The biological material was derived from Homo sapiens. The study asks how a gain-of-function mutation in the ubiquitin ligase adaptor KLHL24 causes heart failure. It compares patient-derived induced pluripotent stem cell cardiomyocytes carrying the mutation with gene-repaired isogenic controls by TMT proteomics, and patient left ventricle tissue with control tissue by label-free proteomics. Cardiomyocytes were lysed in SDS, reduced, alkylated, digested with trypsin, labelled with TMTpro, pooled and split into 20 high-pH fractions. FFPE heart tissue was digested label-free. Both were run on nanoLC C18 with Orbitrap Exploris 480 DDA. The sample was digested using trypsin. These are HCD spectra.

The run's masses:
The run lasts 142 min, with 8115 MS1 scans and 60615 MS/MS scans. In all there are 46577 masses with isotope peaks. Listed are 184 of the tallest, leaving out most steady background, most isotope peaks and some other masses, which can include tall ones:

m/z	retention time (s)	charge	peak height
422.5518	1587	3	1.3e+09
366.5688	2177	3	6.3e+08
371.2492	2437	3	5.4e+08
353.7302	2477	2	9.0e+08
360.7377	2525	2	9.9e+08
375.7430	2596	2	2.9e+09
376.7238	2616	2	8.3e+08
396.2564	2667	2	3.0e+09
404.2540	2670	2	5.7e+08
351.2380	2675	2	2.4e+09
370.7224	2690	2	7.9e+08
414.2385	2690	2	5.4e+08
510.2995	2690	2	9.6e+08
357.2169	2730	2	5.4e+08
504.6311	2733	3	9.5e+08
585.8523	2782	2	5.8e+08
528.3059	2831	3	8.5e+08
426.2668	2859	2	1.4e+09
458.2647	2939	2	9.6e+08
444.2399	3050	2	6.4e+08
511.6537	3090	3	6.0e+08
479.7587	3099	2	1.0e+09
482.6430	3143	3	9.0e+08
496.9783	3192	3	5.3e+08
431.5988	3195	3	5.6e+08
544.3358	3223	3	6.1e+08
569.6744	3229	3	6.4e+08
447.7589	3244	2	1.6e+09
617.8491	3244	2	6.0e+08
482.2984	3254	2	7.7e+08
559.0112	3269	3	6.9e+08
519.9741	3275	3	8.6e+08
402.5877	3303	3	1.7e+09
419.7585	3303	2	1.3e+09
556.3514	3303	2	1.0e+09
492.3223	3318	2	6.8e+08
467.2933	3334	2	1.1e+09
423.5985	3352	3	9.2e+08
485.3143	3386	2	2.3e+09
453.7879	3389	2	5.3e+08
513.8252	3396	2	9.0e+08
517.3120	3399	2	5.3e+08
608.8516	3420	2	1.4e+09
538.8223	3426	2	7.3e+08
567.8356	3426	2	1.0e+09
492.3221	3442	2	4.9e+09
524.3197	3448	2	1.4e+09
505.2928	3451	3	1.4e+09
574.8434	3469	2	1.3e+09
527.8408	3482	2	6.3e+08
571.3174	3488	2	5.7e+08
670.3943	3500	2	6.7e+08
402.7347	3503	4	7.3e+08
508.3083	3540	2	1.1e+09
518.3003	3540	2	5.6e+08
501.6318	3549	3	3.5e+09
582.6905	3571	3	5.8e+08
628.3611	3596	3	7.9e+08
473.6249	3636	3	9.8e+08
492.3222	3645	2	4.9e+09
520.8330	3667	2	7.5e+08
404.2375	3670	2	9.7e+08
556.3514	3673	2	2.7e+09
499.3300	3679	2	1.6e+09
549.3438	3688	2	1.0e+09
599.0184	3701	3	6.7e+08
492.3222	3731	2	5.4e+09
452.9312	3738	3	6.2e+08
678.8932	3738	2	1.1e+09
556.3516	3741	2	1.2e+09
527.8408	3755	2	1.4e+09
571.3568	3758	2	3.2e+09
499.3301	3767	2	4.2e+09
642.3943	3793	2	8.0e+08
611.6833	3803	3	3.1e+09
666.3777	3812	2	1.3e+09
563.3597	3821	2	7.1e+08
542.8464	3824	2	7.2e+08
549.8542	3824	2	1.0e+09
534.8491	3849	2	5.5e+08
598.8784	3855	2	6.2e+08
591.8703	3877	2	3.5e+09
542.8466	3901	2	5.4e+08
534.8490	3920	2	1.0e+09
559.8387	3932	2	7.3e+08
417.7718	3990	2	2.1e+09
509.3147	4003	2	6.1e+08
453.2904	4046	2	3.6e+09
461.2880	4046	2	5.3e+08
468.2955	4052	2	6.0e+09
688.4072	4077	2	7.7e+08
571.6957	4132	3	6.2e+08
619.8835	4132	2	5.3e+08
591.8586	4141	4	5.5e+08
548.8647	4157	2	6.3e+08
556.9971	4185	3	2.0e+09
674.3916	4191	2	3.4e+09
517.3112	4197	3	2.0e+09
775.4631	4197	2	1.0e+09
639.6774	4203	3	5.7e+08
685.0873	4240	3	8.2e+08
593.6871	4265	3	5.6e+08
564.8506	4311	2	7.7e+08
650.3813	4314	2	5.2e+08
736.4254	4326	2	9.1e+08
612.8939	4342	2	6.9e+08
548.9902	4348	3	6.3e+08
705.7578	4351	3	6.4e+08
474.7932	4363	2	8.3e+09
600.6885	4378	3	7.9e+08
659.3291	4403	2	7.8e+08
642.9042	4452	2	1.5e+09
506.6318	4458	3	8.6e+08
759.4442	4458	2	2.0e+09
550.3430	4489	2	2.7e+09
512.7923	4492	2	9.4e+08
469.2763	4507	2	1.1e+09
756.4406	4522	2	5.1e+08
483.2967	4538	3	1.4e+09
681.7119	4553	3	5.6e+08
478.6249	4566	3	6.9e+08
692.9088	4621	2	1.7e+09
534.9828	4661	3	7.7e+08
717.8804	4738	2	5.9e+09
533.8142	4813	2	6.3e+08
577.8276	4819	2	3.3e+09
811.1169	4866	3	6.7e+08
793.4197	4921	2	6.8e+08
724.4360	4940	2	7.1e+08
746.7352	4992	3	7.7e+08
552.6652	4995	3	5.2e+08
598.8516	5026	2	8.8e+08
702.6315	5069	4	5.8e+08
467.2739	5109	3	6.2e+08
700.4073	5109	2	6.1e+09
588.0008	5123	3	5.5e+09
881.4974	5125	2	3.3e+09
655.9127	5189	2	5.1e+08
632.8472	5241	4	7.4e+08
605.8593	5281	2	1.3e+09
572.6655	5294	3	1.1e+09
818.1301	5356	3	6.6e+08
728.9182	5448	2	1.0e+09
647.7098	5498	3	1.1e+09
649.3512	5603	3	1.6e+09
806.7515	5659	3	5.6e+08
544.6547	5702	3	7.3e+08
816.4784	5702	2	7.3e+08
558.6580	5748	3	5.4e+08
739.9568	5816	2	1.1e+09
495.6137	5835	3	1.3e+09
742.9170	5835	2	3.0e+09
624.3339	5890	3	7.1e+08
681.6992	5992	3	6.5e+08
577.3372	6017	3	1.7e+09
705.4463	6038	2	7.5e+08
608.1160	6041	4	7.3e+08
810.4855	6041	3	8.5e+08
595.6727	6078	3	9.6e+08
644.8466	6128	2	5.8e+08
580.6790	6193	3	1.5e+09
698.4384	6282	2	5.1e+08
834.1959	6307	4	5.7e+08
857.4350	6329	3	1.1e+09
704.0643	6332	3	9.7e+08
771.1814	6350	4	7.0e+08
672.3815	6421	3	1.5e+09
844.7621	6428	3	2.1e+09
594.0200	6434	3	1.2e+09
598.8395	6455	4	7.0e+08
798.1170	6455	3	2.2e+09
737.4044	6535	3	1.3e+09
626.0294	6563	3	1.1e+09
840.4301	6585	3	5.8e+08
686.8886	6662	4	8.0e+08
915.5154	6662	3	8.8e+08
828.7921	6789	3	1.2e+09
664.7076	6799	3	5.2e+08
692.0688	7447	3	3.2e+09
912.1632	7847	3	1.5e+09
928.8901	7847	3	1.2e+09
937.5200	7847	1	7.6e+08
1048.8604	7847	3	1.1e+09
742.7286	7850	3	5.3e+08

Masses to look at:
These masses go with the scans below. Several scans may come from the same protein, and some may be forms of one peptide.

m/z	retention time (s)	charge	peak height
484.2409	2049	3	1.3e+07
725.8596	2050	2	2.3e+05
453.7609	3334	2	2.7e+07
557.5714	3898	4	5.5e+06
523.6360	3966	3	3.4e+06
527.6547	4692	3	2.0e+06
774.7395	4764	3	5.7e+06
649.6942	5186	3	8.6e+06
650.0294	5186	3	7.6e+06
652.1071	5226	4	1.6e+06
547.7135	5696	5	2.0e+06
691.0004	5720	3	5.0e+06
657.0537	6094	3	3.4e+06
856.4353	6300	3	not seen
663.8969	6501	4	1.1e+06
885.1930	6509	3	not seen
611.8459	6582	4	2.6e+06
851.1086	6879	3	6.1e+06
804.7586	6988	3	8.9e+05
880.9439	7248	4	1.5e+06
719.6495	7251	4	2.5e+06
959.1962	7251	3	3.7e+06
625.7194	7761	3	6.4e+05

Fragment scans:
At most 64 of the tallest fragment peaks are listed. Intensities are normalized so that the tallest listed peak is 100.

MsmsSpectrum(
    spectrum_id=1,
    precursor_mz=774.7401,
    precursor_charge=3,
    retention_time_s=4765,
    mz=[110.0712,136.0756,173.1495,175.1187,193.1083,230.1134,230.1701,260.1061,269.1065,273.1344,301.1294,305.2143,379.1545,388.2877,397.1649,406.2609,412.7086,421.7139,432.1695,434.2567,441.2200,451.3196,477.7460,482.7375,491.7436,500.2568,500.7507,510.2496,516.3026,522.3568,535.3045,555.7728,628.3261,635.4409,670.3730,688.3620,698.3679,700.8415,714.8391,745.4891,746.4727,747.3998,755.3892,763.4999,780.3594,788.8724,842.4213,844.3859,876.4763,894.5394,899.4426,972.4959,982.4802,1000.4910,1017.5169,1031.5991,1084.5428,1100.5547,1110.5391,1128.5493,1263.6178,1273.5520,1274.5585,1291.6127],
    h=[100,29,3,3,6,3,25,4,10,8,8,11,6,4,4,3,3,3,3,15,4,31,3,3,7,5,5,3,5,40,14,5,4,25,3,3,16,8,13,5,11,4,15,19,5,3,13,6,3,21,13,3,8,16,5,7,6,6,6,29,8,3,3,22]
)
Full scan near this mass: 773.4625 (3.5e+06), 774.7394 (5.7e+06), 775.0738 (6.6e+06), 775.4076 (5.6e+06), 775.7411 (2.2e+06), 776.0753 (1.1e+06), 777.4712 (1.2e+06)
Ranked matches:
- [+304.2071]-ETYGSGTQYHMQLAK[+304.2071] 0.99
What each peak is:
H immonium: 110.07
Y immonium: 136.08
internal TQ: 230.11
internal MQ: 260.11
internal HM: 269.11
internal YH-CO: 273.13
internal YH: 301.13
cleaved tag: 305.21
internal HMQ: 397.16
a1: 406.26
internal YHM: 432.17
b1: 434.26
y1: 451.32
internal HMQL: 510.25
y6²⁺: 516.30
y2: 522.36
b2: 535.30
y3: 635.44
a3: 670.37
b3: 698.37
b10²⁺: 714.84
y4-H2O: 745.49
y4-NH3: 746.47
b4: 755.39
y4: 763.50
b11²⁺: 780.36
b5: 842.42
b12²⁺: 844.39
y5: 894.54
b6: 899.44
a7: 972.50
b7-H2O: 982.48
b7: 1000.49
y6: 1031.60
a8: 1100.55
b8-H2O: 1110.54
b8: 1128.55
a9: 1263.62
b9: 1291.61

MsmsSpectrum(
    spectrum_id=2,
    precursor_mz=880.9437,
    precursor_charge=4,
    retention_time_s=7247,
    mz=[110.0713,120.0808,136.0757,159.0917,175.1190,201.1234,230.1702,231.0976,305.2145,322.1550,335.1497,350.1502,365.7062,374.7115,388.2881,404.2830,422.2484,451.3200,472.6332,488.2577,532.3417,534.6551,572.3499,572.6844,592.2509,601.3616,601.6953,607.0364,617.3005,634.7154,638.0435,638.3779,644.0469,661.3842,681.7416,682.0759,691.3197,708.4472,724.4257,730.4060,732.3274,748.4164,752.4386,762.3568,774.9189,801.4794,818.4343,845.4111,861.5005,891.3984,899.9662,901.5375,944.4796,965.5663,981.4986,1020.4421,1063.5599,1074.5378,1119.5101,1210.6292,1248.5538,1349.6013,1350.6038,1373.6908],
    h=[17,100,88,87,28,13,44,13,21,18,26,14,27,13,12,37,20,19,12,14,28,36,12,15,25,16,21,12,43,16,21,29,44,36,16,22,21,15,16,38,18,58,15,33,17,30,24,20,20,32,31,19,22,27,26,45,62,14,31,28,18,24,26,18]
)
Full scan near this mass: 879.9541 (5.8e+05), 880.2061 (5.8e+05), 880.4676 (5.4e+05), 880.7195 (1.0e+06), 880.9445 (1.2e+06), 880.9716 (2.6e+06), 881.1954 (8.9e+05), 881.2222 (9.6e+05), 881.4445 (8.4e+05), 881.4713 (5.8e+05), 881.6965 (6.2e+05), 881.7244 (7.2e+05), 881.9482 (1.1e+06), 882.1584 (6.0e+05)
Ranked matches:
- [+304.2071]-VQESISDFYWYYSGK[+304.2071]DVIDEQGQR 0.99
What each peak is:
F immonium: 120.08
Y immonium: 136.08
W immonium: 159.09
y1: 175.12
internal SI: 201.12
cleaved tag: 305.21
internal YW-CO: 322.16
internal YW: 350.15
b1: 404.28
y4: 488.26
b2: 532.34
y5: 617.30
b3: 661.38
b4-H2O: 730.41
y6: 732.33
b4: 748.42
y11²⁺: 774.92
y12²⁺: 818.43
y7: 845.41
b5: 861.50
y13²⁺: 899.97
y8: 944.48
y14²⁺: 981.50
b7: 1063.56
y15²⁺: 1074.54
b8: 1210.63
b9: 1373.69
Another precursor seems to contribute: [+304.2071]-K[+304.2071]K[+304.2071]MDADLSQLQTEVEEAVQEC[+57.0215]R (4+, m/z 880.72): y2 335.15, y4 592.25, y5 691.32, y6 762.36, y7 891.40, y8 1020.44, y9 1119.51, y10 1248.55, y11 1349.60

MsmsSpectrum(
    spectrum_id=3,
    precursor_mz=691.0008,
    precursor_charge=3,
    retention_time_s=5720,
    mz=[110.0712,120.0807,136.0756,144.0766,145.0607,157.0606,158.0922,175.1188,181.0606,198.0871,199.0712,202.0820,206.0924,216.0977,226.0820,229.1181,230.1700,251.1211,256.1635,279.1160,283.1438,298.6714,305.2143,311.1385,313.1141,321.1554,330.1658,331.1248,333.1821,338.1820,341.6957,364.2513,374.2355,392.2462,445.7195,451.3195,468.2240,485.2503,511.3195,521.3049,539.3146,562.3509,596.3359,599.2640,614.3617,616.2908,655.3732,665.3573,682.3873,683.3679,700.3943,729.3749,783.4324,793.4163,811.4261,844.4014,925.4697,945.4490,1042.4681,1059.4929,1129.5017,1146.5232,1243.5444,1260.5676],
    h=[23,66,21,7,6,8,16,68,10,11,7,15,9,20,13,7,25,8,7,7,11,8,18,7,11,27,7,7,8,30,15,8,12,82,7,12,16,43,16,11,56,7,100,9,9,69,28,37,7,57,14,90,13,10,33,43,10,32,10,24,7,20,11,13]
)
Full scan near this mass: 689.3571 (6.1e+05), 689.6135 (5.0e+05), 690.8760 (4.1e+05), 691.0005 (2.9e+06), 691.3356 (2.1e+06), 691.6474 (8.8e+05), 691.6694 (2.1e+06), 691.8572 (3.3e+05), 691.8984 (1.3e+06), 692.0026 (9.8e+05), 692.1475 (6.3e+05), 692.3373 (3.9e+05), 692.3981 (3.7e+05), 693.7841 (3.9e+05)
Ranked matches:
- [+304.2071]-SFGSQNSNTDIMFYR 0.99
What each peak is:
F immonium: 120.08
Y immonium: 136.08
internal GS: 145.06
y1-NH3: 158.09
y1: 175.12
internal SQ-H2O: 198.09
internal NS: 202.08
internal SQ: 216.10
internal DI: 229.12
internal MF-CO: 251.12
internal MF: 279.12
internal FY-CO: 283.14
cleaved tag: 305.21
internal FY: 311.14
internal NTD-H2O: 313.11
y2-NH3: 321.16
internal TDI: 330.17
internal NTD: 331.12
y2: 338.18
a1: 364.25
b1: 392.25
y3-NH3: 468.22
y3: 485.25
a2: 511.32
b2-H2O: 521.30
b2: 539.31
b3: 596.34
y4-NH3: 599.26
y4: 616.29
a4: 655.37
b4-H2O: 665.36
b4: 683.37
y5: 729.37
a5: 783.43
b5-H2O: 793.42
b5: 811.43
y6: 844.40
b6: 925.47
y7: 945.45
y8-NH3: 1042.47
y8: 1059.49
y9-NH3: 1129.50
y9: 1146.52
y10-NH3: 1243.54
y10: 1260.57

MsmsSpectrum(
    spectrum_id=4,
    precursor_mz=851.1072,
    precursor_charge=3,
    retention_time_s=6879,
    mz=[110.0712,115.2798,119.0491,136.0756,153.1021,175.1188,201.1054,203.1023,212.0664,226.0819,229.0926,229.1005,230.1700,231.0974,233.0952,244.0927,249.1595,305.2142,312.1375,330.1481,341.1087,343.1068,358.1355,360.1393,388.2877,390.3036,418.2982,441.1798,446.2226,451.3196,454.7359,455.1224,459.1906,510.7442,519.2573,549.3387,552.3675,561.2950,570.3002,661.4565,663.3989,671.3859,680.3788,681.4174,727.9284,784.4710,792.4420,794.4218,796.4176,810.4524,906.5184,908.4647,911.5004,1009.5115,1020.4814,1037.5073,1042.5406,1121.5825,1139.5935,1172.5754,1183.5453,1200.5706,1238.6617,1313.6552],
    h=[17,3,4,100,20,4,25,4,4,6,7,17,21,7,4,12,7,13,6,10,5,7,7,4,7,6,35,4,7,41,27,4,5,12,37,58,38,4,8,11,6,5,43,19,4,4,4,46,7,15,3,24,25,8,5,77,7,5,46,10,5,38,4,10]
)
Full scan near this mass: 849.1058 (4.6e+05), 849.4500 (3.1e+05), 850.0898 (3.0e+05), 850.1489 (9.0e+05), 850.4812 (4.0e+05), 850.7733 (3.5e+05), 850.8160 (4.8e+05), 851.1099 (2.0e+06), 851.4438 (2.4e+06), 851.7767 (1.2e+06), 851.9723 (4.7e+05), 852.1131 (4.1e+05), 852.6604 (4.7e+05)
Ranked matches:
- [+304.2071]-LMMNNEYIVPMTEETK[+304.2071] 0.99
What each peak is:
Y immonium: 136.08
internal PM-CO: 201.11
internal TE-CO: 203.10
internal NE-H2O: 226.08
internal NN: 229.09
internal PM: 229.10
internal TE: 231.10
internal MT: 233.10
internal NE: 244.09
cleaved tag: 305.21
internal PMT-H2O: 312.14
internal PMT: 330.15
internal NNE: 358.14
internal TEE: 360.14
a1: 390.30
b1: 418.30
y1: 451.32
internal PMTE: 459.19
b2: 549.34
y2: 552.37
y7-H2O²⁺: 561.30
y7²⁺: 570.30
y3-H2O: 663.40
b3: 680.38
y4-H2O: 792.44
b4: 794.42
y4: 810.45
b5: 908.46
y5: 911.50
a6: 1009.51
b6-NH3: 1020.48
b6: 1037.51
y6: 1042.54
y7-H2O: 1121.58
y7: 1139.59
a7: 1172.58
b7-NH3: 1183.55
b7: 1200.57
y8: 1238.66
b8: 1313.66

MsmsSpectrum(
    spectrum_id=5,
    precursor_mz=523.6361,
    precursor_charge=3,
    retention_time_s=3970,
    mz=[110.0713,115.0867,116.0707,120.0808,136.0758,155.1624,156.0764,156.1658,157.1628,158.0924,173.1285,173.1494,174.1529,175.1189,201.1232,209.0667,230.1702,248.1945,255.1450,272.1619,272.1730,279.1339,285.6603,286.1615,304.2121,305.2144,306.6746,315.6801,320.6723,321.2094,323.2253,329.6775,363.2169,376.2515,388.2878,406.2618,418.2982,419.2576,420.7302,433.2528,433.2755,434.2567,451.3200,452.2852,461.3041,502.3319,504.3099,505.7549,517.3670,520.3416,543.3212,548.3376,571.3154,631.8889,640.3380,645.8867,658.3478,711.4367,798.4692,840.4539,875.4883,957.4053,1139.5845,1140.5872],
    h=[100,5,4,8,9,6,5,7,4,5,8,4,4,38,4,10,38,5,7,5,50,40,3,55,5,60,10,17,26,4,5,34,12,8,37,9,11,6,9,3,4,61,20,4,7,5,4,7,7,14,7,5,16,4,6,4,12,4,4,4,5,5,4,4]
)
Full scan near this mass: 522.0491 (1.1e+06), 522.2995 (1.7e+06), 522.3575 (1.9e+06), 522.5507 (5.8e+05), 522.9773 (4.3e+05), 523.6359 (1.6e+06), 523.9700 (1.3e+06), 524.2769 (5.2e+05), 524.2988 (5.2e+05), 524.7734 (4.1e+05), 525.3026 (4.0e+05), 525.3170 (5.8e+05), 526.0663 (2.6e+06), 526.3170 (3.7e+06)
Ranked matches:
- [+304.2071]-EHSLSK[+304.2071]PY 0.99
What each peak is:
H immonium: 110.07
Y immonium: 136.08
internal SL-CO: 173.13
internal SL: 201.12
y2: 279.13
b2²⁺: 286.16
cleaved tag: 305.21
b3-H2O²⁺: 320.67
b3²⁺: 329.68
a1: 406.26
b5-H2O²⁺: 420.73
b1: 434.26
internal SK[+304.2071]-H2O: 502.33
internal SK[+304.2071]: 520.34
a2: 543.32
b2: 571.32
b3-H2O: 640.34
b6²⁺: 645.89
b3: 658.35
y3: 711.44
y4: 798.47
b5-H2O: 840.45

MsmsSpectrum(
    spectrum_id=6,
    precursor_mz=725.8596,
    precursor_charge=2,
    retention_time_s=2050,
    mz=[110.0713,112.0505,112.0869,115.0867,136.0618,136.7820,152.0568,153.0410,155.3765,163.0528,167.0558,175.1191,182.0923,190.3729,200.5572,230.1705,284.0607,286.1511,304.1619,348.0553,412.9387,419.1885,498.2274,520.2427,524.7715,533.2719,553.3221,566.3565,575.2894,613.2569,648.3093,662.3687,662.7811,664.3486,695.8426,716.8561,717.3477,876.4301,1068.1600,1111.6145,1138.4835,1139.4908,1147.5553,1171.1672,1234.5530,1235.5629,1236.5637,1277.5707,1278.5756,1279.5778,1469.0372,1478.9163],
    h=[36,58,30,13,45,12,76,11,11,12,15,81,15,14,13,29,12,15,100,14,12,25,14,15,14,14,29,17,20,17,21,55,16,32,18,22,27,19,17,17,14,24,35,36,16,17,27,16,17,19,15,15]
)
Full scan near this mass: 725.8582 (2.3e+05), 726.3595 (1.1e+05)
Ranked matches:
- [+304.2071]-TEEPDRDER 0.98
What each peak is:
R-NH3 immonium: 112.09
y1: 175.12
y2-H2O: 286.15
y2: 304.16
y3: 419.19
internal EPDR: 498.23
y4: 575.29
internal PDRDE: 613.26
b3: 664.35
parent-H2O²⁺: 716.86
parent-NH3²⁺: 717.35
b5: 876.43
b7: 1147.56

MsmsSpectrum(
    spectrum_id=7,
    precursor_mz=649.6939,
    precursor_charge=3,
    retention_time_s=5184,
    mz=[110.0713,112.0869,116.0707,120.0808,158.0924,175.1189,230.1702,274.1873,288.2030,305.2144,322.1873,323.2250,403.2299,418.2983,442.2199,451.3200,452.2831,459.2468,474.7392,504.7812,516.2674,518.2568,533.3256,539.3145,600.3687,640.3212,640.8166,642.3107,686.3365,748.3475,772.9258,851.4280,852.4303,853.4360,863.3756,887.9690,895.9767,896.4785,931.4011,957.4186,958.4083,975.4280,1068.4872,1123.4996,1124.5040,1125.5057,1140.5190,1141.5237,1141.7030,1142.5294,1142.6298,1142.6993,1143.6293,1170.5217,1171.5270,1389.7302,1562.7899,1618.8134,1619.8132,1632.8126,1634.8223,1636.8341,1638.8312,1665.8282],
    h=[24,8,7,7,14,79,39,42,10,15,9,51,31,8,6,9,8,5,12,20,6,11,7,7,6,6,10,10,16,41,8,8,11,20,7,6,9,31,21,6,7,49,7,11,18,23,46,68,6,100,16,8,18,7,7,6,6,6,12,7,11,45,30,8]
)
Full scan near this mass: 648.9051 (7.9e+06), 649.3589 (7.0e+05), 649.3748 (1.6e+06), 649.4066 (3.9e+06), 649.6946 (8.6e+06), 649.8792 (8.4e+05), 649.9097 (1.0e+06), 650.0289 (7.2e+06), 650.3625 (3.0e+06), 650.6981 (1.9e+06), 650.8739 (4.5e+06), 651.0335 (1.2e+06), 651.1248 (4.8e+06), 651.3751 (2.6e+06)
Ranked matches:
- [+304.2071]-FSLK[+304.2071]DTEDEVR 0.99
What each peak is:
R-NH3 immonium: 112.09
F immonium: 120.08
y1-NH3: 158.09
y1: 175.12
y2: 274.19
cleaved tag: 305.21
y3: 403.23
b1: 452.28
y4: 518.26
b2: 539.31
b5²⁺: 600.37
y6: 748.35
b8²⁺: 772.93
y7: 863.38

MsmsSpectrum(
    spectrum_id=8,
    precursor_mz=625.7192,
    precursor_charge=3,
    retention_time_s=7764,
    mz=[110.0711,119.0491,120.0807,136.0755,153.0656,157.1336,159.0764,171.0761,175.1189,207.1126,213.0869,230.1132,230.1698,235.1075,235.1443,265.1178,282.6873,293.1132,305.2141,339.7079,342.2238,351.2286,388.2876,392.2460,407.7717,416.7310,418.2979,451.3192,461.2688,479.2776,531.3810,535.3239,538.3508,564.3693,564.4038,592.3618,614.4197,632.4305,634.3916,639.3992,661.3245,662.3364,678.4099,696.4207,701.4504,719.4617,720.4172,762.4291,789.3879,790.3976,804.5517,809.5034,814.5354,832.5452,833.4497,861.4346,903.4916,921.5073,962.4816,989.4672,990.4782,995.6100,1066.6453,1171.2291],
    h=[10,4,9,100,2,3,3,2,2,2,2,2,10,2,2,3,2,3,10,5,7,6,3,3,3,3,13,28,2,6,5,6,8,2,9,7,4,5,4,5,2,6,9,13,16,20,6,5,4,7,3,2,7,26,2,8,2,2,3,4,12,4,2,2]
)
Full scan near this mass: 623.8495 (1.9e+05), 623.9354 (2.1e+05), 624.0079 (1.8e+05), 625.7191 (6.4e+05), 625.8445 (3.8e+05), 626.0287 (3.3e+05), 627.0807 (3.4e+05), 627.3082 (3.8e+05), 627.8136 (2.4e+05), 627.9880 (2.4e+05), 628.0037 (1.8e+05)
Ranked matches:
- [+304.2071]-ILTSLYALGTSK[+304.2071] 0.99
What each peak is:
Y immonium: 136.08
internal GT: 159.08
internal YA-CO: 207.11
internal YA: 235.11
cleaved tag: 305.21
y4-H2O²⁺: 339.71
b1: 418.30
y1: 451.32
b2: 531.38
y2: 538.35
b3-H2O: 614.42
b3: 632.43
y3: 639.40
y4-H2O: 678.41
y4: 696.42
b4-H2O: 701.45
b4: 719.46
y11-H2O²⁺: 720.42
a5: 804.55
y5: 809.50
b5-H2O: 814.54
b5: 832.55
b6: 995.61
b7: 1066.65

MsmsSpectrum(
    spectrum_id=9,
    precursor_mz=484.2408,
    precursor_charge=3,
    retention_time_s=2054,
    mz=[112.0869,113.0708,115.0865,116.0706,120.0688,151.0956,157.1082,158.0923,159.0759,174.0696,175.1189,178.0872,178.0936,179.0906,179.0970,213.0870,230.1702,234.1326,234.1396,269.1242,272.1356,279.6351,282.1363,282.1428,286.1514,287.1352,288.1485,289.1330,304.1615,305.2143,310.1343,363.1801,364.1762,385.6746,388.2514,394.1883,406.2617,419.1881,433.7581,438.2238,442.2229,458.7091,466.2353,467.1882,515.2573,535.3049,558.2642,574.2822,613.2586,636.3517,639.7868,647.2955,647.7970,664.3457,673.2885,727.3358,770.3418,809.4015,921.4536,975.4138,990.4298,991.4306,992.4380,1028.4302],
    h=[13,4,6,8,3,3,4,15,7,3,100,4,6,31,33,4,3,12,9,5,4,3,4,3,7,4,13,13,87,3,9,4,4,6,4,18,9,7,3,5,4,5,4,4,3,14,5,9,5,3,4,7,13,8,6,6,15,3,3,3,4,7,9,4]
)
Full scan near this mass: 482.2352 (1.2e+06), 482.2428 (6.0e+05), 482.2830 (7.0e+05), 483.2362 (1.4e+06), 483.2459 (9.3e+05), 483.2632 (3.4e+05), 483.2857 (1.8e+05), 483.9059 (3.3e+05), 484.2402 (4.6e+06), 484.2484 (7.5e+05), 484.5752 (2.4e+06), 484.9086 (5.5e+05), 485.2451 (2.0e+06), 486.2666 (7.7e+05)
Same neutral mass as scan 6, in a different charge state and at about the same time. Shared peaks include scan 6's b3, y1, y2 and y3.
Ranked matches:
- [+304.2071]-TEEPDRDER 0.99
What each peak is:
R-NH3 immonium: 112.09
y1-H2O: 157.11
y1-NH3: 158.09
y1: 175.12
internal PD: 213.09
internal DR: 272.14
y4-NH3²⁺: 279.64
y2-H2O: 286.15
y2-NH3: 287.14
y4²⁺: 288.15
y2: 304.16
cleaved tag: 305.21
y6-NH3²⁺: 385.67
y6²⁺: 394.19
b1: 406.26
y3: 419.19
y7²⁺: 458.71
b2: 535.30
y4-NH3: 558.26
b7²⁺: 574.28
internal PDRDE: 613.26
a3: 636.35
b3: 664.35
y5-NH3: 673.29
y6-NH3: 770.34
y8-NH3: 1028.43

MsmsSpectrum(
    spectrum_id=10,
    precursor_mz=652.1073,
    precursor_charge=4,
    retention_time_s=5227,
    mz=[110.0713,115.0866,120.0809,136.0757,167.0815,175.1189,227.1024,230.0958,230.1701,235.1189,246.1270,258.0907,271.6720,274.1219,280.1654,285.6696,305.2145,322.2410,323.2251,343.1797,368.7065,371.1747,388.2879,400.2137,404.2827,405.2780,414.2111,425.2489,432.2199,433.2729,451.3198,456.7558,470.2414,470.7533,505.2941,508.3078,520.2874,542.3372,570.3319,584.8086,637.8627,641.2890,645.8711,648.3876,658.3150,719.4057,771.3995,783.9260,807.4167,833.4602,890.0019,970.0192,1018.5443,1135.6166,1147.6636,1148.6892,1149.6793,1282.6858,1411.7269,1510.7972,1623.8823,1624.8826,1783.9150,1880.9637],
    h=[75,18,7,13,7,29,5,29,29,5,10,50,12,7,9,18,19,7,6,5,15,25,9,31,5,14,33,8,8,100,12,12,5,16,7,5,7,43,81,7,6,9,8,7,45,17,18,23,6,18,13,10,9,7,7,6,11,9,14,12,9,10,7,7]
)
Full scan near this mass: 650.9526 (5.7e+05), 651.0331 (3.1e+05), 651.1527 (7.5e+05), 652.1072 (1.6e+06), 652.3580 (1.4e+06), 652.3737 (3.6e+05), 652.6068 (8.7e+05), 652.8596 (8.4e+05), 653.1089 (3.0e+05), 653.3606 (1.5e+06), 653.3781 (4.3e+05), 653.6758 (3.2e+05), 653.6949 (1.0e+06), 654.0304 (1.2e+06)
Ranked matches:
- [+304.2071]-QHPC[+57.0215]LVEFSK[+304.2071]LPEQER 0.99
What each peak is:
H immonium: 110.07
F immonium: 120.08
y1: 175.12
internal PE: 227.10
internal PC[+57.0215]-CO: 230.10
internal HP: 235.12
internal C[+57.0215]L-CO: 246.13
internal PC[+57.0215]: 258.09
internal C[+57.0215]L: 274.12
b2²⁺: 285.67
cleaved tag: 305.21
internal PC[+57.0215]L: 371.17
a1: 405.28
b4²⁺: 414.21
y3: 432.22
b1: 433.27
internal PC[+57.0215]LV: 470.24
b5²⁺: 470.75
b6²⁺: 520.29
a2: 542.34
b2: 570.33
b7²⁺: 584.81
y5-NH3: 641.29
y8²⁺: 645.87
y5: 658.32
y9²⁺: 719.41
y6: 771.40
y10²⁺: 783.93
y11²⁺: 833.46
y12²⁺: 890.00
y13²⁺: 970.02
y14²⁺: 1018.54

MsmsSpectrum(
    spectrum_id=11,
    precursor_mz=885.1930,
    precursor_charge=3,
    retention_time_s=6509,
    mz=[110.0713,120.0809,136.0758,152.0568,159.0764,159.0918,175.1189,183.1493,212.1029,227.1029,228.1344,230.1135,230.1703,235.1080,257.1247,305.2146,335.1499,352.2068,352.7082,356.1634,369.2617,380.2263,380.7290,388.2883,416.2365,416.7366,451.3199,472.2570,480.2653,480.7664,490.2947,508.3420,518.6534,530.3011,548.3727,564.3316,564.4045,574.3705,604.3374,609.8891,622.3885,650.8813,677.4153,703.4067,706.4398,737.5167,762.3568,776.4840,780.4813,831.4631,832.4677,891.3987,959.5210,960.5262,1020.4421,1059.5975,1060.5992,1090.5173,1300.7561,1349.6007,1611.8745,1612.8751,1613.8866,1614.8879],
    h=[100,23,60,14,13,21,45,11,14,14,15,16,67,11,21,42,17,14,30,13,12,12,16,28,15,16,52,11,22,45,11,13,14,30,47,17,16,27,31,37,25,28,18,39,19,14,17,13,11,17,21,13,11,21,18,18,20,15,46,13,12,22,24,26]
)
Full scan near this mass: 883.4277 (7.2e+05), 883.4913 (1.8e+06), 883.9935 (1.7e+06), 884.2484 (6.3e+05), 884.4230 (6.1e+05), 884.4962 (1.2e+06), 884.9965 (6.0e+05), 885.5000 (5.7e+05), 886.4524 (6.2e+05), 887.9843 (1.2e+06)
Ranked matches:
- [+304.2071]-K[+304.2071]PLEAALPSEDLTDLK[+304.2071] at M+1 0.70
What each peak is:
cleaved tag: 305.21
b1²⁺: 369.26
y1: 451.32
y2: 564.40
b5²⁺: 574.37
b6²⁺: 609.89
b8-NH3²⁺: 706.44
b1: 737.52
y4: 780.48

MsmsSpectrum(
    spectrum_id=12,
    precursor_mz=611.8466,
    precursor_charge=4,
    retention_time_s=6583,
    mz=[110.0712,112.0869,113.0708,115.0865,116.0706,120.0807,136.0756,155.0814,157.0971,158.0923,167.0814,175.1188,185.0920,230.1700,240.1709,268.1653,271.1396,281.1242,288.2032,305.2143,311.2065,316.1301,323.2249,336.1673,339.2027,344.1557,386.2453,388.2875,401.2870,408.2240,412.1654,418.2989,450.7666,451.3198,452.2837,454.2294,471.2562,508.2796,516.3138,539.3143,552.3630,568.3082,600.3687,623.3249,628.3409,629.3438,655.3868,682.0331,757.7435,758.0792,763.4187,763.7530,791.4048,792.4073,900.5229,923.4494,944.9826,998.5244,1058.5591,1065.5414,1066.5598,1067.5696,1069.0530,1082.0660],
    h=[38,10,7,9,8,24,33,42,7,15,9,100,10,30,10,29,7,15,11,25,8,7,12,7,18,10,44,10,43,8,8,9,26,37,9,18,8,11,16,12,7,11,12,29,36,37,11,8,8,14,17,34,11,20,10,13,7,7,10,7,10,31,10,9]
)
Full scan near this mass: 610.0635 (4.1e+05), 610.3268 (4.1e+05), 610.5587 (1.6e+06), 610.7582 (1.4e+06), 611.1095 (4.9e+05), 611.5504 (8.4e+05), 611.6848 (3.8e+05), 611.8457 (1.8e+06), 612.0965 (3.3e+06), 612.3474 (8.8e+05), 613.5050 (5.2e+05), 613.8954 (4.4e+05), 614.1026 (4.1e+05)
Relative to scan 7, this peptide measures about 497.30 Da heavier. Shared peaks include that scan's b1, b2, b5²⁺ and y1. Shifted by that mass: scan 7's y3 to 900.52 (y7 here).
Ranked matches:
- [+304.2071]-FSLK[+304.2071]DTEDEVRDIIR 0.99
What each peak is:
R-NH3 immonium: 112.09
F immonium: 120.08
y1-NH3: 158.09
y1: 175.12
y2: 288.20
cleaved tag: 305.21
y6²⁺: 386.25
y3: 401.29
y7²⁺: 450.77
b1: 452.28
y11³⁺: 454.23
y8²⁺: 508.28
y4: 516.31
b2: 539.31
b5²⁺: 600.37
y10²⁺: 623.32
y5-NH3: 655.39
b12³⁺: 682.03
y7: 900.52
y8-NH3: 998.52

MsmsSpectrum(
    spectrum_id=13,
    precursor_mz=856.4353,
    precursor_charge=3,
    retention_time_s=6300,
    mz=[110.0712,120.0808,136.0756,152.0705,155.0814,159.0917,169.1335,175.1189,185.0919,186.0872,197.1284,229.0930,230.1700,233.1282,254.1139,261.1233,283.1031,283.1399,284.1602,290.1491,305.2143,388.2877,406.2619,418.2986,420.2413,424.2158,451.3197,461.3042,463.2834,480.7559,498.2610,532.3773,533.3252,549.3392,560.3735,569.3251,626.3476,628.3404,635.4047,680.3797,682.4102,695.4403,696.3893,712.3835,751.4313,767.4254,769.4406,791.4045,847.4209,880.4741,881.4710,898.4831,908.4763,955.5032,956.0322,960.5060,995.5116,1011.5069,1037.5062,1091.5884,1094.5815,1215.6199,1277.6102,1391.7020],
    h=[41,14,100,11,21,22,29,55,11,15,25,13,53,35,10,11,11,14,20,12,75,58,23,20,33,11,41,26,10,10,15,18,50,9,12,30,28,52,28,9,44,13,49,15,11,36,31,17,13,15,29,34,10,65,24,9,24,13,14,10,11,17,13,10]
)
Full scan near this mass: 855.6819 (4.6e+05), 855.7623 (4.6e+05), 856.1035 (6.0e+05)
Against scan 4, the neutral mass is about 15.98 Da heavier. The peaks in common include scan 4's b1, b2, b3, b6 and y1.
Ranked matches:
- [+304.2071]-LMMNNEYIVPM[+15.9949]TEETK[+304.2071] 0.85
What each peak is:
Y immonium: 136.08
cleaved tag: 305.21
b1: 418.30
y1: 451.32
b2: 549.34
b3: 680.38
b6: 1037.51
y7-CH4SO: 1091.59

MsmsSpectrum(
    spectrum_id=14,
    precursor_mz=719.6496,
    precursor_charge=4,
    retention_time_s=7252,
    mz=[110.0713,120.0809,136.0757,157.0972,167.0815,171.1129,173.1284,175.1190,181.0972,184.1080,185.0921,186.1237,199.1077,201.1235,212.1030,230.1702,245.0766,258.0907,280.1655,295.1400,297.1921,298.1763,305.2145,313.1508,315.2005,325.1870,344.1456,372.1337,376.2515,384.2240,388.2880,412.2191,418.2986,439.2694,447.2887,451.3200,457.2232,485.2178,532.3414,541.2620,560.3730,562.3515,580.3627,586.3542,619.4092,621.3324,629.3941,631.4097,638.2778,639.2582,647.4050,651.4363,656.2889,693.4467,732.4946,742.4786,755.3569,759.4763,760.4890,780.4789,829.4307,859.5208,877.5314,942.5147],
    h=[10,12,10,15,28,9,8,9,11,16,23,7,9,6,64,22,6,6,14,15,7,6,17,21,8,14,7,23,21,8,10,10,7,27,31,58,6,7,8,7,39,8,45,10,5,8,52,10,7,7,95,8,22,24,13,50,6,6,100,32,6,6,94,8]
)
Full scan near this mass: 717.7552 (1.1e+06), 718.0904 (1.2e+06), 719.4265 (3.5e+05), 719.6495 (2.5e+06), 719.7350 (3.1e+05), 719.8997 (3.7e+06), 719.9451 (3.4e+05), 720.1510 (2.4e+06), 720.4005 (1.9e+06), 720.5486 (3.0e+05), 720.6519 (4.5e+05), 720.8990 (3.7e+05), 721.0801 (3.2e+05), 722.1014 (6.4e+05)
Ranked matches:
- [+304.2071]-AALSLPTNVEDVC[+57.0215]PNIPSLEK[+304.2071] 0.99
What each peak is:
internal PS-CO: 157.10
internal PS-H2O: 167.08
internal PT-CO: 171.11
internal LS-CO: 173.13
internal PT-H2O: 181.10
internal PN-CO: 184.11
internal PS: 185.09
internal PT: 199.11
internal LS: 201.12
internal PN: 212.10
internal ED: 245.08
internal C[+57.0215]P: 258.09
internal SLP-H2O: 280.17
internal PTN-H2O: 295.14
internal SLP: 298.18
cleaved tag: 305.21
internal PTN: 313.15
internal PNI: 325.19
internal VED: 344.15
internal C[+57.0215]PN: 372.13
b1: 376.25
internal PTNV: 412.22
y5²⁺: 439.27
b2: 447.29
y1: 451.32
internal C[+57.0215]PNI: 485.22
internal PTNVE: 541.26
b3: 560.37
y2-H2O: 562.35
y2: 580.36
a4: 619.41
b4-H2O: 629.39
b4: 647.41
internal PTNVED: 656.29
y3: 693.45
a5: 732.49
b5-H2O: 742.48
b5: 760.49
y4: 780.48
y5-H2O: 859.52
y5: 877.53

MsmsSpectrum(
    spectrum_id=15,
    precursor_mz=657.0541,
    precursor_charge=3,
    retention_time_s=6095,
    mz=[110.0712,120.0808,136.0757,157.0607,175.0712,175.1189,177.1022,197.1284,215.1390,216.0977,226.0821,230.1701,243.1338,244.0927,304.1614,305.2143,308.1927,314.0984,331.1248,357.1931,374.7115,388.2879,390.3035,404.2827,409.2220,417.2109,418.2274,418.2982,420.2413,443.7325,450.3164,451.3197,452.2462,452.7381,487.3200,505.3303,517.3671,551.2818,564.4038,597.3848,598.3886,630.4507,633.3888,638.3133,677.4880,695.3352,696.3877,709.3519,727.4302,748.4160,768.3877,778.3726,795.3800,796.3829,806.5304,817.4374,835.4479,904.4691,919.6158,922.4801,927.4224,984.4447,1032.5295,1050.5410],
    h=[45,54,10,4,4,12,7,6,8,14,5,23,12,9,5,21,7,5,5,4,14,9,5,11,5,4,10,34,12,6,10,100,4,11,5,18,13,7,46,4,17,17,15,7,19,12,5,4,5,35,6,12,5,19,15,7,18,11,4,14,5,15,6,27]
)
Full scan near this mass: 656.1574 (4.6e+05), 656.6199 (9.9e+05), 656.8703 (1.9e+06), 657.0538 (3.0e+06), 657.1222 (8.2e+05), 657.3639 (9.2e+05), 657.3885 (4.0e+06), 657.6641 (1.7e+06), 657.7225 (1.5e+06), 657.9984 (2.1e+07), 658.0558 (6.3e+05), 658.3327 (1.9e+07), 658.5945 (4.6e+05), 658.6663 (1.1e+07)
Ranked matches:
- [+304.2071]-LSQDSSQIELLK[+304.2071] 0.99
What each peak is:
internal SS-H2O: 157.06
internal SS: 175.07
internal IE-CO: 215.14
internal SQ: 216.10
internal IE: 243.13
internal QD: 244.09
cleaved tag: 305.21
internal SQD: 331.12
a1: 390.30
b1: 418.30
y1: 451.32
b2-H2O: 487.32
b2: 505.33
y2: 564.40
b3: 633.39
y3: 677.49
b4: 748.42
y4: 806.53
b5-H2O: 817.44
b5: 835.45
b6-H2O: 904.47
y5: 919.62
b6: 922.48
b7-H2O: 1032.53
b7: 1050.54
Another precursor seems to contribute: [+304.2071]-DMSGTMGFNEFK[+304.2071] (3+, m/z 658.00): b2 551.28, y2 598.39, b3 638.31, b4 695.34, y3 727.43, b5 796.38, b6 927.42, b7 984.44

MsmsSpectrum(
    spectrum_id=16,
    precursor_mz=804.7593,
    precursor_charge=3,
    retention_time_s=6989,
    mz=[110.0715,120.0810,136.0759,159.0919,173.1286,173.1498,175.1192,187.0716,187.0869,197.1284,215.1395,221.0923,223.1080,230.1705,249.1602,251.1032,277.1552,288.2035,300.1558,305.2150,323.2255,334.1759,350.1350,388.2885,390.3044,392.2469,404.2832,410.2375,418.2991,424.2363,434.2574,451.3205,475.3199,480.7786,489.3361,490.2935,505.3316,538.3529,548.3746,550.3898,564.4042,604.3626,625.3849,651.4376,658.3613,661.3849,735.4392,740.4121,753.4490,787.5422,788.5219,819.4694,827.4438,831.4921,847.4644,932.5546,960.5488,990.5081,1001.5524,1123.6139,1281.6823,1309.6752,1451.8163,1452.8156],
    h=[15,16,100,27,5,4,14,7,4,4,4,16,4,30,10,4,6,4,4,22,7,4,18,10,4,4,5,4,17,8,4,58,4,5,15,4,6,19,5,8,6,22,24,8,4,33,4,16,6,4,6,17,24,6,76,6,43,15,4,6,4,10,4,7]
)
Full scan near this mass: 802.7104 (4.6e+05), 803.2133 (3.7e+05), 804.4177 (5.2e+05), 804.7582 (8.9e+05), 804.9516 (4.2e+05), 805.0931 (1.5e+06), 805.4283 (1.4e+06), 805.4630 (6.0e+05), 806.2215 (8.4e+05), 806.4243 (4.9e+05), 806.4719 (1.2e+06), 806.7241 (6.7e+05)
Ranked matches:
- [+304.2071]-LAN[+0.9840]GWIYGEIYSDSSK[+304.2071] 0.99
What each peak is:
Y immonium: 136.08
W immonium: 159.09
internal AN[+0.9840]: 187.07
internal YG: 221.09
internal YS-CO: 223.11
internal IY-CO: 249.16
internal YS: 251.10
internal IY: 277.16
internal GEI: 300.16
cleaved tag: 305.22
internal IYG: 334.18
internal YGE: 350.14
a1: 390.30
b1: 418.30
y1: 451.32
b2: 489.34
y2: 538.35
b3: 604.36
y3: 625.38
b4: 661.38
y4: 740.41
a5: 819.47
y5: 827.44
b5: 847.46
a6: 932.55
b6: 960.55
y6: 990.51
b7: 1123.61
a9: 1281.68
b9: 1309.68

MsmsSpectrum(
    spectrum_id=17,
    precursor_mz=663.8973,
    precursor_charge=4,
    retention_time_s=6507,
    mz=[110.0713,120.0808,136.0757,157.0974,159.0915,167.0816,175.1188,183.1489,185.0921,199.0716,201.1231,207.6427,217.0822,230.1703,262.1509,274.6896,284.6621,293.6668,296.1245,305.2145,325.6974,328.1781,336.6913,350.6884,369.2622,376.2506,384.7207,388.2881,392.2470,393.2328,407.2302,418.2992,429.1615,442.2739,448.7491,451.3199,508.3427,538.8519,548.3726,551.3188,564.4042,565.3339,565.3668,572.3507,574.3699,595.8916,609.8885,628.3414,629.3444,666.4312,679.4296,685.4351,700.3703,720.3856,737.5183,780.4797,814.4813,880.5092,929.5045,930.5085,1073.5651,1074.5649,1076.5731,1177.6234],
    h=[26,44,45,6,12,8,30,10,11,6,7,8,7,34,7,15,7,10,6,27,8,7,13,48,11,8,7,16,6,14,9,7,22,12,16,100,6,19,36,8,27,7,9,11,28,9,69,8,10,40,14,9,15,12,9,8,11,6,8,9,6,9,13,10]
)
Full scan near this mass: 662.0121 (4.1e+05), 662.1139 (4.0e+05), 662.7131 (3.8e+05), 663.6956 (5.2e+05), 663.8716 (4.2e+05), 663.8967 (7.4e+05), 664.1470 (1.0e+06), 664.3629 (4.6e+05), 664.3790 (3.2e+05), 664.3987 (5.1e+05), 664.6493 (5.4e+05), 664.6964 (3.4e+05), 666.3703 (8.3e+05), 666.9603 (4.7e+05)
Ranked matches:
- [+304.2071]-K[+304.2071]PLEAALPSEDLTDLK[+304.2071] 0.99
What each peak is:
cleaved tag: 305.21
b1²⁺: 369.26
internal PSED: 429.16
y1: 451.32
b4²⁺: 538.85
y2: 564.40
b5-H2O²⁺: 565.37
b5²⁺: 574.37
b6²⁺: 609.89
b7²⁺: 666.43
y3: 679.43
b1: 737.52
y4: 780.48
b10-NH3²⁺: 814.48
b11²⁺: 880.51

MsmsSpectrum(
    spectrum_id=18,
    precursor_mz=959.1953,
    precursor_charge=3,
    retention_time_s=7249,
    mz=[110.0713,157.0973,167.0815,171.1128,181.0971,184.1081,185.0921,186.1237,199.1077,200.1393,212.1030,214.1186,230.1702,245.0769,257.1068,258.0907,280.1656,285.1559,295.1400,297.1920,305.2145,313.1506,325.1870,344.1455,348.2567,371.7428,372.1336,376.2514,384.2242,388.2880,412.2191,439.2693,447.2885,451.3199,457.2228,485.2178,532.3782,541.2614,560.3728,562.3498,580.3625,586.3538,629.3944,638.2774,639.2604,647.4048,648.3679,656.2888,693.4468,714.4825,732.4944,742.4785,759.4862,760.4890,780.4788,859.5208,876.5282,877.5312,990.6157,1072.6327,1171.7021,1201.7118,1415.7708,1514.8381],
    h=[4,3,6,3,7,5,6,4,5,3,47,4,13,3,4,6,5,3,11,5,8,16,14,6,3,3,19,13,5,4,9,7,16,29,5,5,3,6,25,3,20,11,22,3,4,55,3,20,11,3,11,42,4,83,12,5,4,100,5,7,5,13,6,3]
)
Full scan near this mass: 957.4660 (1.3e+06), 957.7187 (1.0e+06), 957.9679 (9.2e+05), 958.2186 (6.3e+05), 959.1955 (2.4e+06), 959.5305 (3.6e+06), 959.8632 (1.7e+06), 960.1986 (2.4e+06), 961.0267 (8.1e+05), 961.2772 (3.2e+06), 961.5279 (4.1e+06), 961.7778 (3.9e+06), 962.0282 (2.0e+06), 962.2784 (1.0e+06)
The same neutral mass as scan 14, in a different charge state and at about the same time. The peaks in common include that scan's b4, b5, y1, y2, y3, y4, y5 and y5²⁺.
Ranked matches:
- [+304.2071]-AALSLPTNVEDVC[+57.0215]PNIPSLEK[+304.2071] 0.99
What each peak is:
internal PS-CO: 157.10
internal PS-H2O: 167.08
internal PT-CO: 171.11
internal PT-H2O: 181.10
internal PN-CO: 184.11
internal PS: 185.09
internal NV-CO: 186.12
internal PT: 199.11
internal PN: 212.10
internal NV: 214.12
internal ED: 245.08
internal C[+57.0215]P: 258.09
internal PTN-H2O: 295.14
cleaved tag: 305.21
internal PTN: 313.15
internal PNI: 325.19
internal VED: 344.15
a1: 348.26
internal C[+57.0215]PN: 372.13
b1: 376.25
internal PTNV: 412.22
y5²⁺: 439.27
b2: 447.29
y1: 451.32
internal C[+57.0215]PNI: 485.22
a3: 532.38
internal PTNVE: 541.26
b3: 560.37
y2-H2O: 562.35
y2: 580.36
b4-H2O: 629.39
b4: 647.40
internal PTNVED: 656.29
y3: 693.45
a5: 732.49
b5-H2O: 742.48
b5: 760.49
y4: 780.48
y5-H2O: 859.52
y5: 877.53
y6: 990.62
b8: 1072.63
b9: 1171.70
y8: 1201.71
b11: 1415.77
b12: 1514.84

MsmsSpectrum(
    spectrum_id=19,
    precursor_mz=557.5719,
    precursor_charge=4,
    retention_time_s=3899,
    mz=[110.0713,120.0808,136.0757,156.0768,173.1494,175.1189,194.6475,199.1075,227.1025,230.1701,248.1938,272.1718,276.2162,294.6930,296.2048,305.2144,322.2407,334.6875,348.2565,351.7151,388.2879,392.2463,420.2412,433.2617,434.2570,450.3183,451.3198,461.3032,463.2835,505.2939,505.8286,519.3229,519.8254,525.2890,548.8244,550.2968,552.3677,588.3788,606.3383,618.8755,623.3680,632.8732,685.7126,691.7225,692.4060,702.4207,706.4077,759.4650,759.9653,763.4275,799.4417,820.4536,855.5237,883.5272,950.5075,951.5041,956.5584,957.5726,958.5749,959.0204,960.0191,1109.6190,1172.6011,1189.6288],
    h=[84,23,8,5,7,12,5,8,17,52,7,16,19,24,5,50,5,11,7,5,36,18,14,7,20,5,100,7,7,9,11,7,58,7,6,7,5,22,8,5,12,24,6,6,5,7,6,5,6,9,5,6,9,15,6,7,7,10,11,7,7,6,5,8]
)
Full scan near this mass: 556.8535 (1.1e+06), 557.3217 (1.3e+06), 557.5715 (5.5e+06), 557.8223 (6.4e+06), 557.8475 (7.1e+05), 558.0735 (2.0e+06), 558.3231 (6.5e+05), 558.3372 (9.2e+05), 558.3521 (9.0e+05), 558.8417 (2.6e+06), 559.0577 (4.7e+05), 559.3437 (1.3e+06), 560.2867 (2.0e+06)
Ranked matches:
- [+304.2071]-EATK[+304.2071]PEFNNHK[+304.2071] 0.99
What each peak is:
H immonium: 110.07
F immonium: 120.08
internal PE-CO: 199.11
internal PE: 227.10
y2²⁺: 294.69
cleaved tag: 305.21
y3²⁺: 351.72
b1: 434.26
y1: 451.32
b2: 505.29
b4²⁺: 519.83
y2: 588.38
b3: 606.34
b6²⁺: 632.87
y3: 702.42
b7²⁺: 706.41
b8²⁺: 763.43
y4-NH3: 799.44
b9²⁺: 820.45
y7-NH3: 1172.60
y7: 1189.63

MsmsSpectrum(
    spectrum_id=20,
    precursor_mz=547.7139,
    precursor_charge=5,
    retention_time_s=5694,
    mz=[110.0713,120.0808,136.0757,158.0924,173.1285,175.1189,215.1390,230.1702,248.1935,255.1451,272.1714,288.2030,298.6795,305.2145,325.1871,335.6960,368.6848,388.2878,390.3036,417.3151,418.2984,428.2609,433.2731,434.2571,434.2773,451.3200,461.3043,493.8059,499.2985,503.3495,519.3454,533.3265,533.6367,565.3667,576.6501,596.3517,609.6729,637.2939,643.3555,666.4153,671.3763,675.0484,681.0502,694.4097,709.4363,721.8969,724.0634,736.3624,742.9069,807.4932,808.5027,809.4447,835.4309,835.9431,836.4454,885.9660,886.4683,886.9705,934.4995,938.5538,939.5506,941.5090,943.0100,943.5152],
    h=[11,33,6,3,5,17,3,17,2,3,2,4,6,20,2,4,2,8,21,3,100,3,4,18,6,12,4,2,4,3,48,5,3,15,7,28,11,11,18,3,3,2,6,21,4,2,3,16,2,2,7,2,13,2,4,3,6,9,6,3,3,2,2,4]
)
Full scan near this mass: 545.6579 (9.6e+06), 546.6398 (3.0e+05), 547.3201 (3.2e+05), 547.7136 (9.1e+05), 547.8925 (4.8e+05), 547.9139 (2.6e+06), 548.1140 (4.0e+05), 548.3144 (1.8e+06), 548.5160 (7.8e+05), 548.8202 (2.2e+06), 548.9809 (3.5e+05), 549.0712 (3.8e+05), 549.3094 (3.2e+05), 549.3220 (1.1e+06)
Ranked matches:
- [+304.2071]-LFELTVERTPEEEK[+304.2071]LHR 0.99
What each peak is:
H immonium: 110.07
F immonium: 120.08
y1-NH3: 158.09
y1: 175.12
internal LT: 215.14
cleaved tag: 305.21
a1: 390.30
b1: 418.30
y5²⁺: 493.81
y10³⁺: 533.64
b2: 565.37
y11³⁺: 576.65
y12³⁺: 609.67
y13³⁺: 643.36
a3: 666.42
y8²⁺: 671.38
y14³⁺: 681.05
b3: 694.41
y9²⁺: 721.90
y15³⁺: 724.06
b4: 807.49

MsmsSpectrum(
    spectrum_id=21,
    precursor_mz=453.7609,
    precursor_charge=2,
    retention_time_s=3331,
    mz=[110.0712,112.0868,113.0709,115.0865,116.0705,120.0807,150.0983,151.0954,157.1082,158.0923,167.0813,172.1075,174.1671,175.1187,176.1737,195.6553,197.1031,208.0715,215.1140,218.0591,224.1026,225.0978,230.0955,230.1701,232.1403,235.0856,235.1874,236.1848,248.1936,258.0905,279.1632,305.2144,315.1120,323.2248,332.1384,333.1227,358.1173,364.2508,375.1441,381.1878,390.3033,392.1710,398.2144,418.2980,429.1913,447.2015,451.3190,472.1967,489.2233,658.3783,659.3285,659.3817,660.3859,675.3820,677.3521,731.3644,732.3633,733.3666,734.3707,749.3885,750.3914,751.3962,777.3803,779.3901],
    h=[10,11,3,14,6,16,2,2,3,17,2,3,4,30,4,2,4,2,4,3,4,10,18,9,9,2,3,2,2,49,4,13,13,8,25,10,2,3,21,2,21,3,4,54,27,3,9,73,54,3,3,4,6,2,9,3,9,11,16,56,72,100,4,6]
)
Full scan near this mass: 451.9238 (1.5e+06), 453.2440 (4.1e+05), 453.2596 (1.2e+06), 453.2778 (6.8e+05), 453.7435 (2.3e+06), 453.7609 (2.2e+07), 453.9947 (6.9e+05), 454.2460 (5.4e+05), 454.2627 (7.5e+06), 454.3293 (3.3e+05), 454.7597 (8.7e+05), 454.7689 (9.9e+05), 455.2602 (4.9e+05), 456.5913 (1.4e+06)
Ranked matches: unknown

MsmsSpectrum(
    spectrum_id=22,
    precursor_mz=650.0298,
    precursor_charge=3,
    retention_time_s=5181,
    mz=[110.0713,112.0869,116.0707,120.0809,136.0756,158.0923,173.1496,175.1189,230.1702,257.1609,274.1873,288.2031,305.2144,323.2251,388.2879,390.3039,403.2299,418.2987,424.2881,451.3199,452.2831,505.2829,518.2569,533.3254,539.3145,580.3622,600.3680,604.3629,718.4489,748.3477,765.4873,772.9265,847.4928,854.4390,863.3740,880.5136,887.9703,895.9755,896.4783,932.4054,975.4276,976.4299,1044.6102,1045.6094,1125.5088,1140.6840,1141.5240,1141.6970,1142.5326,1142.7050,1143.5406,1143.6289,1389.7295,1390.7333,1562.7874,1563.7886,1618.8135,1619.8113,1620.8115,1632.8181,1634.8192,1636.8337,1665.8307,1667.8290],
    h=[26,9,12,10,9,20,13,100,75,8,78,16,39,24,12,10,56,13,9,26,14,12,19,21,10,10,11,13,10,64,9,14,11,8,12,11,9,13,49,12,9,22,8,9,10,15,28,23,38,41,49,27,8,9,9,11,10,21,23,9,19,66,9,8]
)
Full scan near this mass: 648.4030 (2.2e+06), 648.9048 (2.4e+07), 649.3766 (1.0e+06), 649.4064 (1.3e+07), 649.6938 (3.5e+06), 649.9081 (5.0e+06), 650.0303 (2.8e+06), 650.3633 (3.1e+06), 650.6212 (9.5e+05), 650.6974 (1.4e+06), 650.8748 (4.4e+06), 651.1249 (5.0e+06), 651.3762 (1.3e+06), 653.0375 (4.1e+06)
Ranked matches:
- [+304.2071]-FSLK[+304.2071]DTEDEVR at M+1 0.99
What each peak is:
R-NH3 immonium: 112.09
F immonium: 120.08
y1-NH3: 158.09
y1: 175.12
y2-NH3: 257.16
y2: 274.19
cleaved tag: 305.21
y3: 403.23
a1: 424.29
b1: 452.28
y4: 518.26
b2: 539.31
b5²⁺: 600.37
y6: 748.35
b8²⁺: 772.93
y7: 863.37

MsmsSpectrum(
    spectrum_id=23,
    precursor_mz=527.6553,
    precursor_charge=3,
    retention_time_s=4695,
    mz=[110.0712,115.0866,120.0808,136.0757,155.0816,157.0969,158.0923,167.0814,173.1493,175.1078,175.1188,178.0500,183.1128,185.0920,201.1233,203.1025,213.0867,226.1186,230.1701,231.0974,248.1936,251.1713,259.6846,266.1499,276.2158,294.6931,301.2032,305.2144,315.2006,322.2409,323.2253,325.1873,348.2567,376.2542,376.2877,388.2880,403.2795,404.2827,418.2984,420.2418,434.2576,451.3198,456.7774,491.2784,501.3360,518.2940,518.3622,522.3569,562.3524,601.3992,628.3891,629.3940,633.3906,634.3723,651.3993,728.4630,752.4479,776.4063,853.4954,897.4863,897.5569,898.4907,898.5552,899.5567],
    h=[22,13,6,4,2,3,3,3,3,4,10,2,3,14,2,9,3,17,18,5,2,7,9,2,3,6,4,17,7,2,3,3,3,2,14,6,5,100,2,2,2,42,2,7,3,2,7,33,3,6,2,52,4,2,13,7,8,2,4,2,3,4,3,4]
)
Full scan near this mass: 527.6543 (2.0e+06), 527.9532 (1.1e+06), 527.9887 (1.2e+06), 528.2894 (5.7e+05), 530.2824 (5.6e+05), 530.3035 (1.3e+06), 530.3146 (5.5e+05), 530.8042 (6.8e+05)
Ranked matches:
- [+304.2071]-VPQVTTEAK[+304.2071] 0.99
What each peak is:
internal TT-CO: 175.11
internal VT-H2O: 183.11
internal TT-H2O: 185.09
internal VT: 201.12
internal TT: 203.10
internal TE-H2O: 213.09
internal PQ: 226.12
internal TE: 231.10
cleaved tag: 305.21
internal PQV: 325.19
a1: 376.29
b1: 404.28
y1: 451.32
b2: 501.34
y2: 522.36
a3: 601.40
b3: 629.39
y3-H2O: 633.39
y3-NH3: 634.37
y3: 651.40
b4: 728.46
y4: 752.45
y5: 853.50

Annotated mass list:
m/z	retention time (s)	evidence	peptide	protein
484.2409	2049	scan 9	[+304.2071]-TEEPDRDER	LUC7L3
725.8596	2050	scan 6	[+304.2071]-TEEPDRDER	LUC7L3
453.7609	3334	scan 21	unlabelled	-
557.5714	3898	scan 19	[+304.2071]-EATK[+304.2071]PEFNNHK[+304.2071]	RYR2
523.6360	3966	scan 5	[+304.2071]-EHSLSK[+304.2071]PY	LMAN2L
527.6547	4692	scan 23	[+304.2071]-VPQVTTEAK[+304.2071]	CEND1
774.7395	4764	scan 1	[+304.2071]-ETYGSGTQYHMQLAK[+304.2071]	VPS36
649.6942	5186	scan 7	[+304.2071]-FSLK[+304.2071]DTEDEVR	RYR2
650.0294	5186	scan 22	[+304.2071]-FSLK[+304.2071]DTEDEVR at M+1	RYR2
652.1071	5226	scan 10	[+304.2071]-QHPC[+57.0215]LVEFSK[+304.2071]LPEQER	RYR2
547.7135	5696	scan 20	[+304.2071]-LFELTVERTPEEEK[+304.2071]LHR	LMAN2L
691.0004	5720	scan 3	[+304.2071]-SFGSQNSNTDIMFYR	RYR2
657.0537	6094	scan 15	[+304.2071]-LSQDSSQIELLK[+304.2071]	RYR2 (or a close relative)
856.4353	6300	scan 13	[+304.2071]-LMMNNEYIVPM[+15.9949]TEETK[+304.2071]	RYR2
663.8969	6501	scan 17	[+304.2071]-K[+304.2071]PLEAALPSEDLTDLK[+304.2071]	RYR2
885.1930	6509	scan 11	[+304.2071]-K[+304.2071]PLEAALPSEDLTDLK[+304.2071] at M+1 (uncertain)	RYR2, if the peptide is right
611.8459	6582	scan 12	[+304.2071]-FSLK[+304.2071]DTEDEVRDIIR	RYR2
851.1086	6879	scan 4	[+304.2071]-LMMNNEYIVPMTEETK[+304.2071]	RYR2
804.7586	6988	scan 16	[+304.2071]-LAN[+0.9840]GWIYGEIYSDSSK[+304.2071]	RYR2
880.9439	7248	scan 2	[+304.2071]-VQESISDFYWYYSGK[+304.2071]DVIDEQGQR	RYR2
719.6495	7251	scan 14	[+304.2071]-AALSLPTNVEDVC[+57.0215]PNIPSLEK[+304.2071]	RYR2
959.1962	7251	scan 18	[+304.2071]-AALSLPTNVEDVC[+57.0215]PNIPSLEK[+304.2071]	RYR2
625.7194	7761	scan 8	[+304.2071]-ILTSLYALGTSK[+304.2071]	RYR2

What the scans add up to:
- Scans 2, 3, 4, 7, 8, 10, 12, 13, 14, 15, 16, 17, 18, 19 and 22: 12 peptides of Ryanodine receptor 2 (RYR2, Q92736). These scans cover residues 914-929, 1289-1303, 1364-1374, 1719-1734, 2737-2752, 3133-3144, 3193-3213, 3496-3510, 3881-3904, 3958-3969 and 4352-4367 of its 4967 residues. 1 of the peptides could also come from a close relative. Scan 11 may belong here too.
- Scans 5 and 20: 2 peptides of VIP36-like protein (LMAN2L, Q9H0V9). These scans cover residues 54-61 and 271-287 of its 348 residues.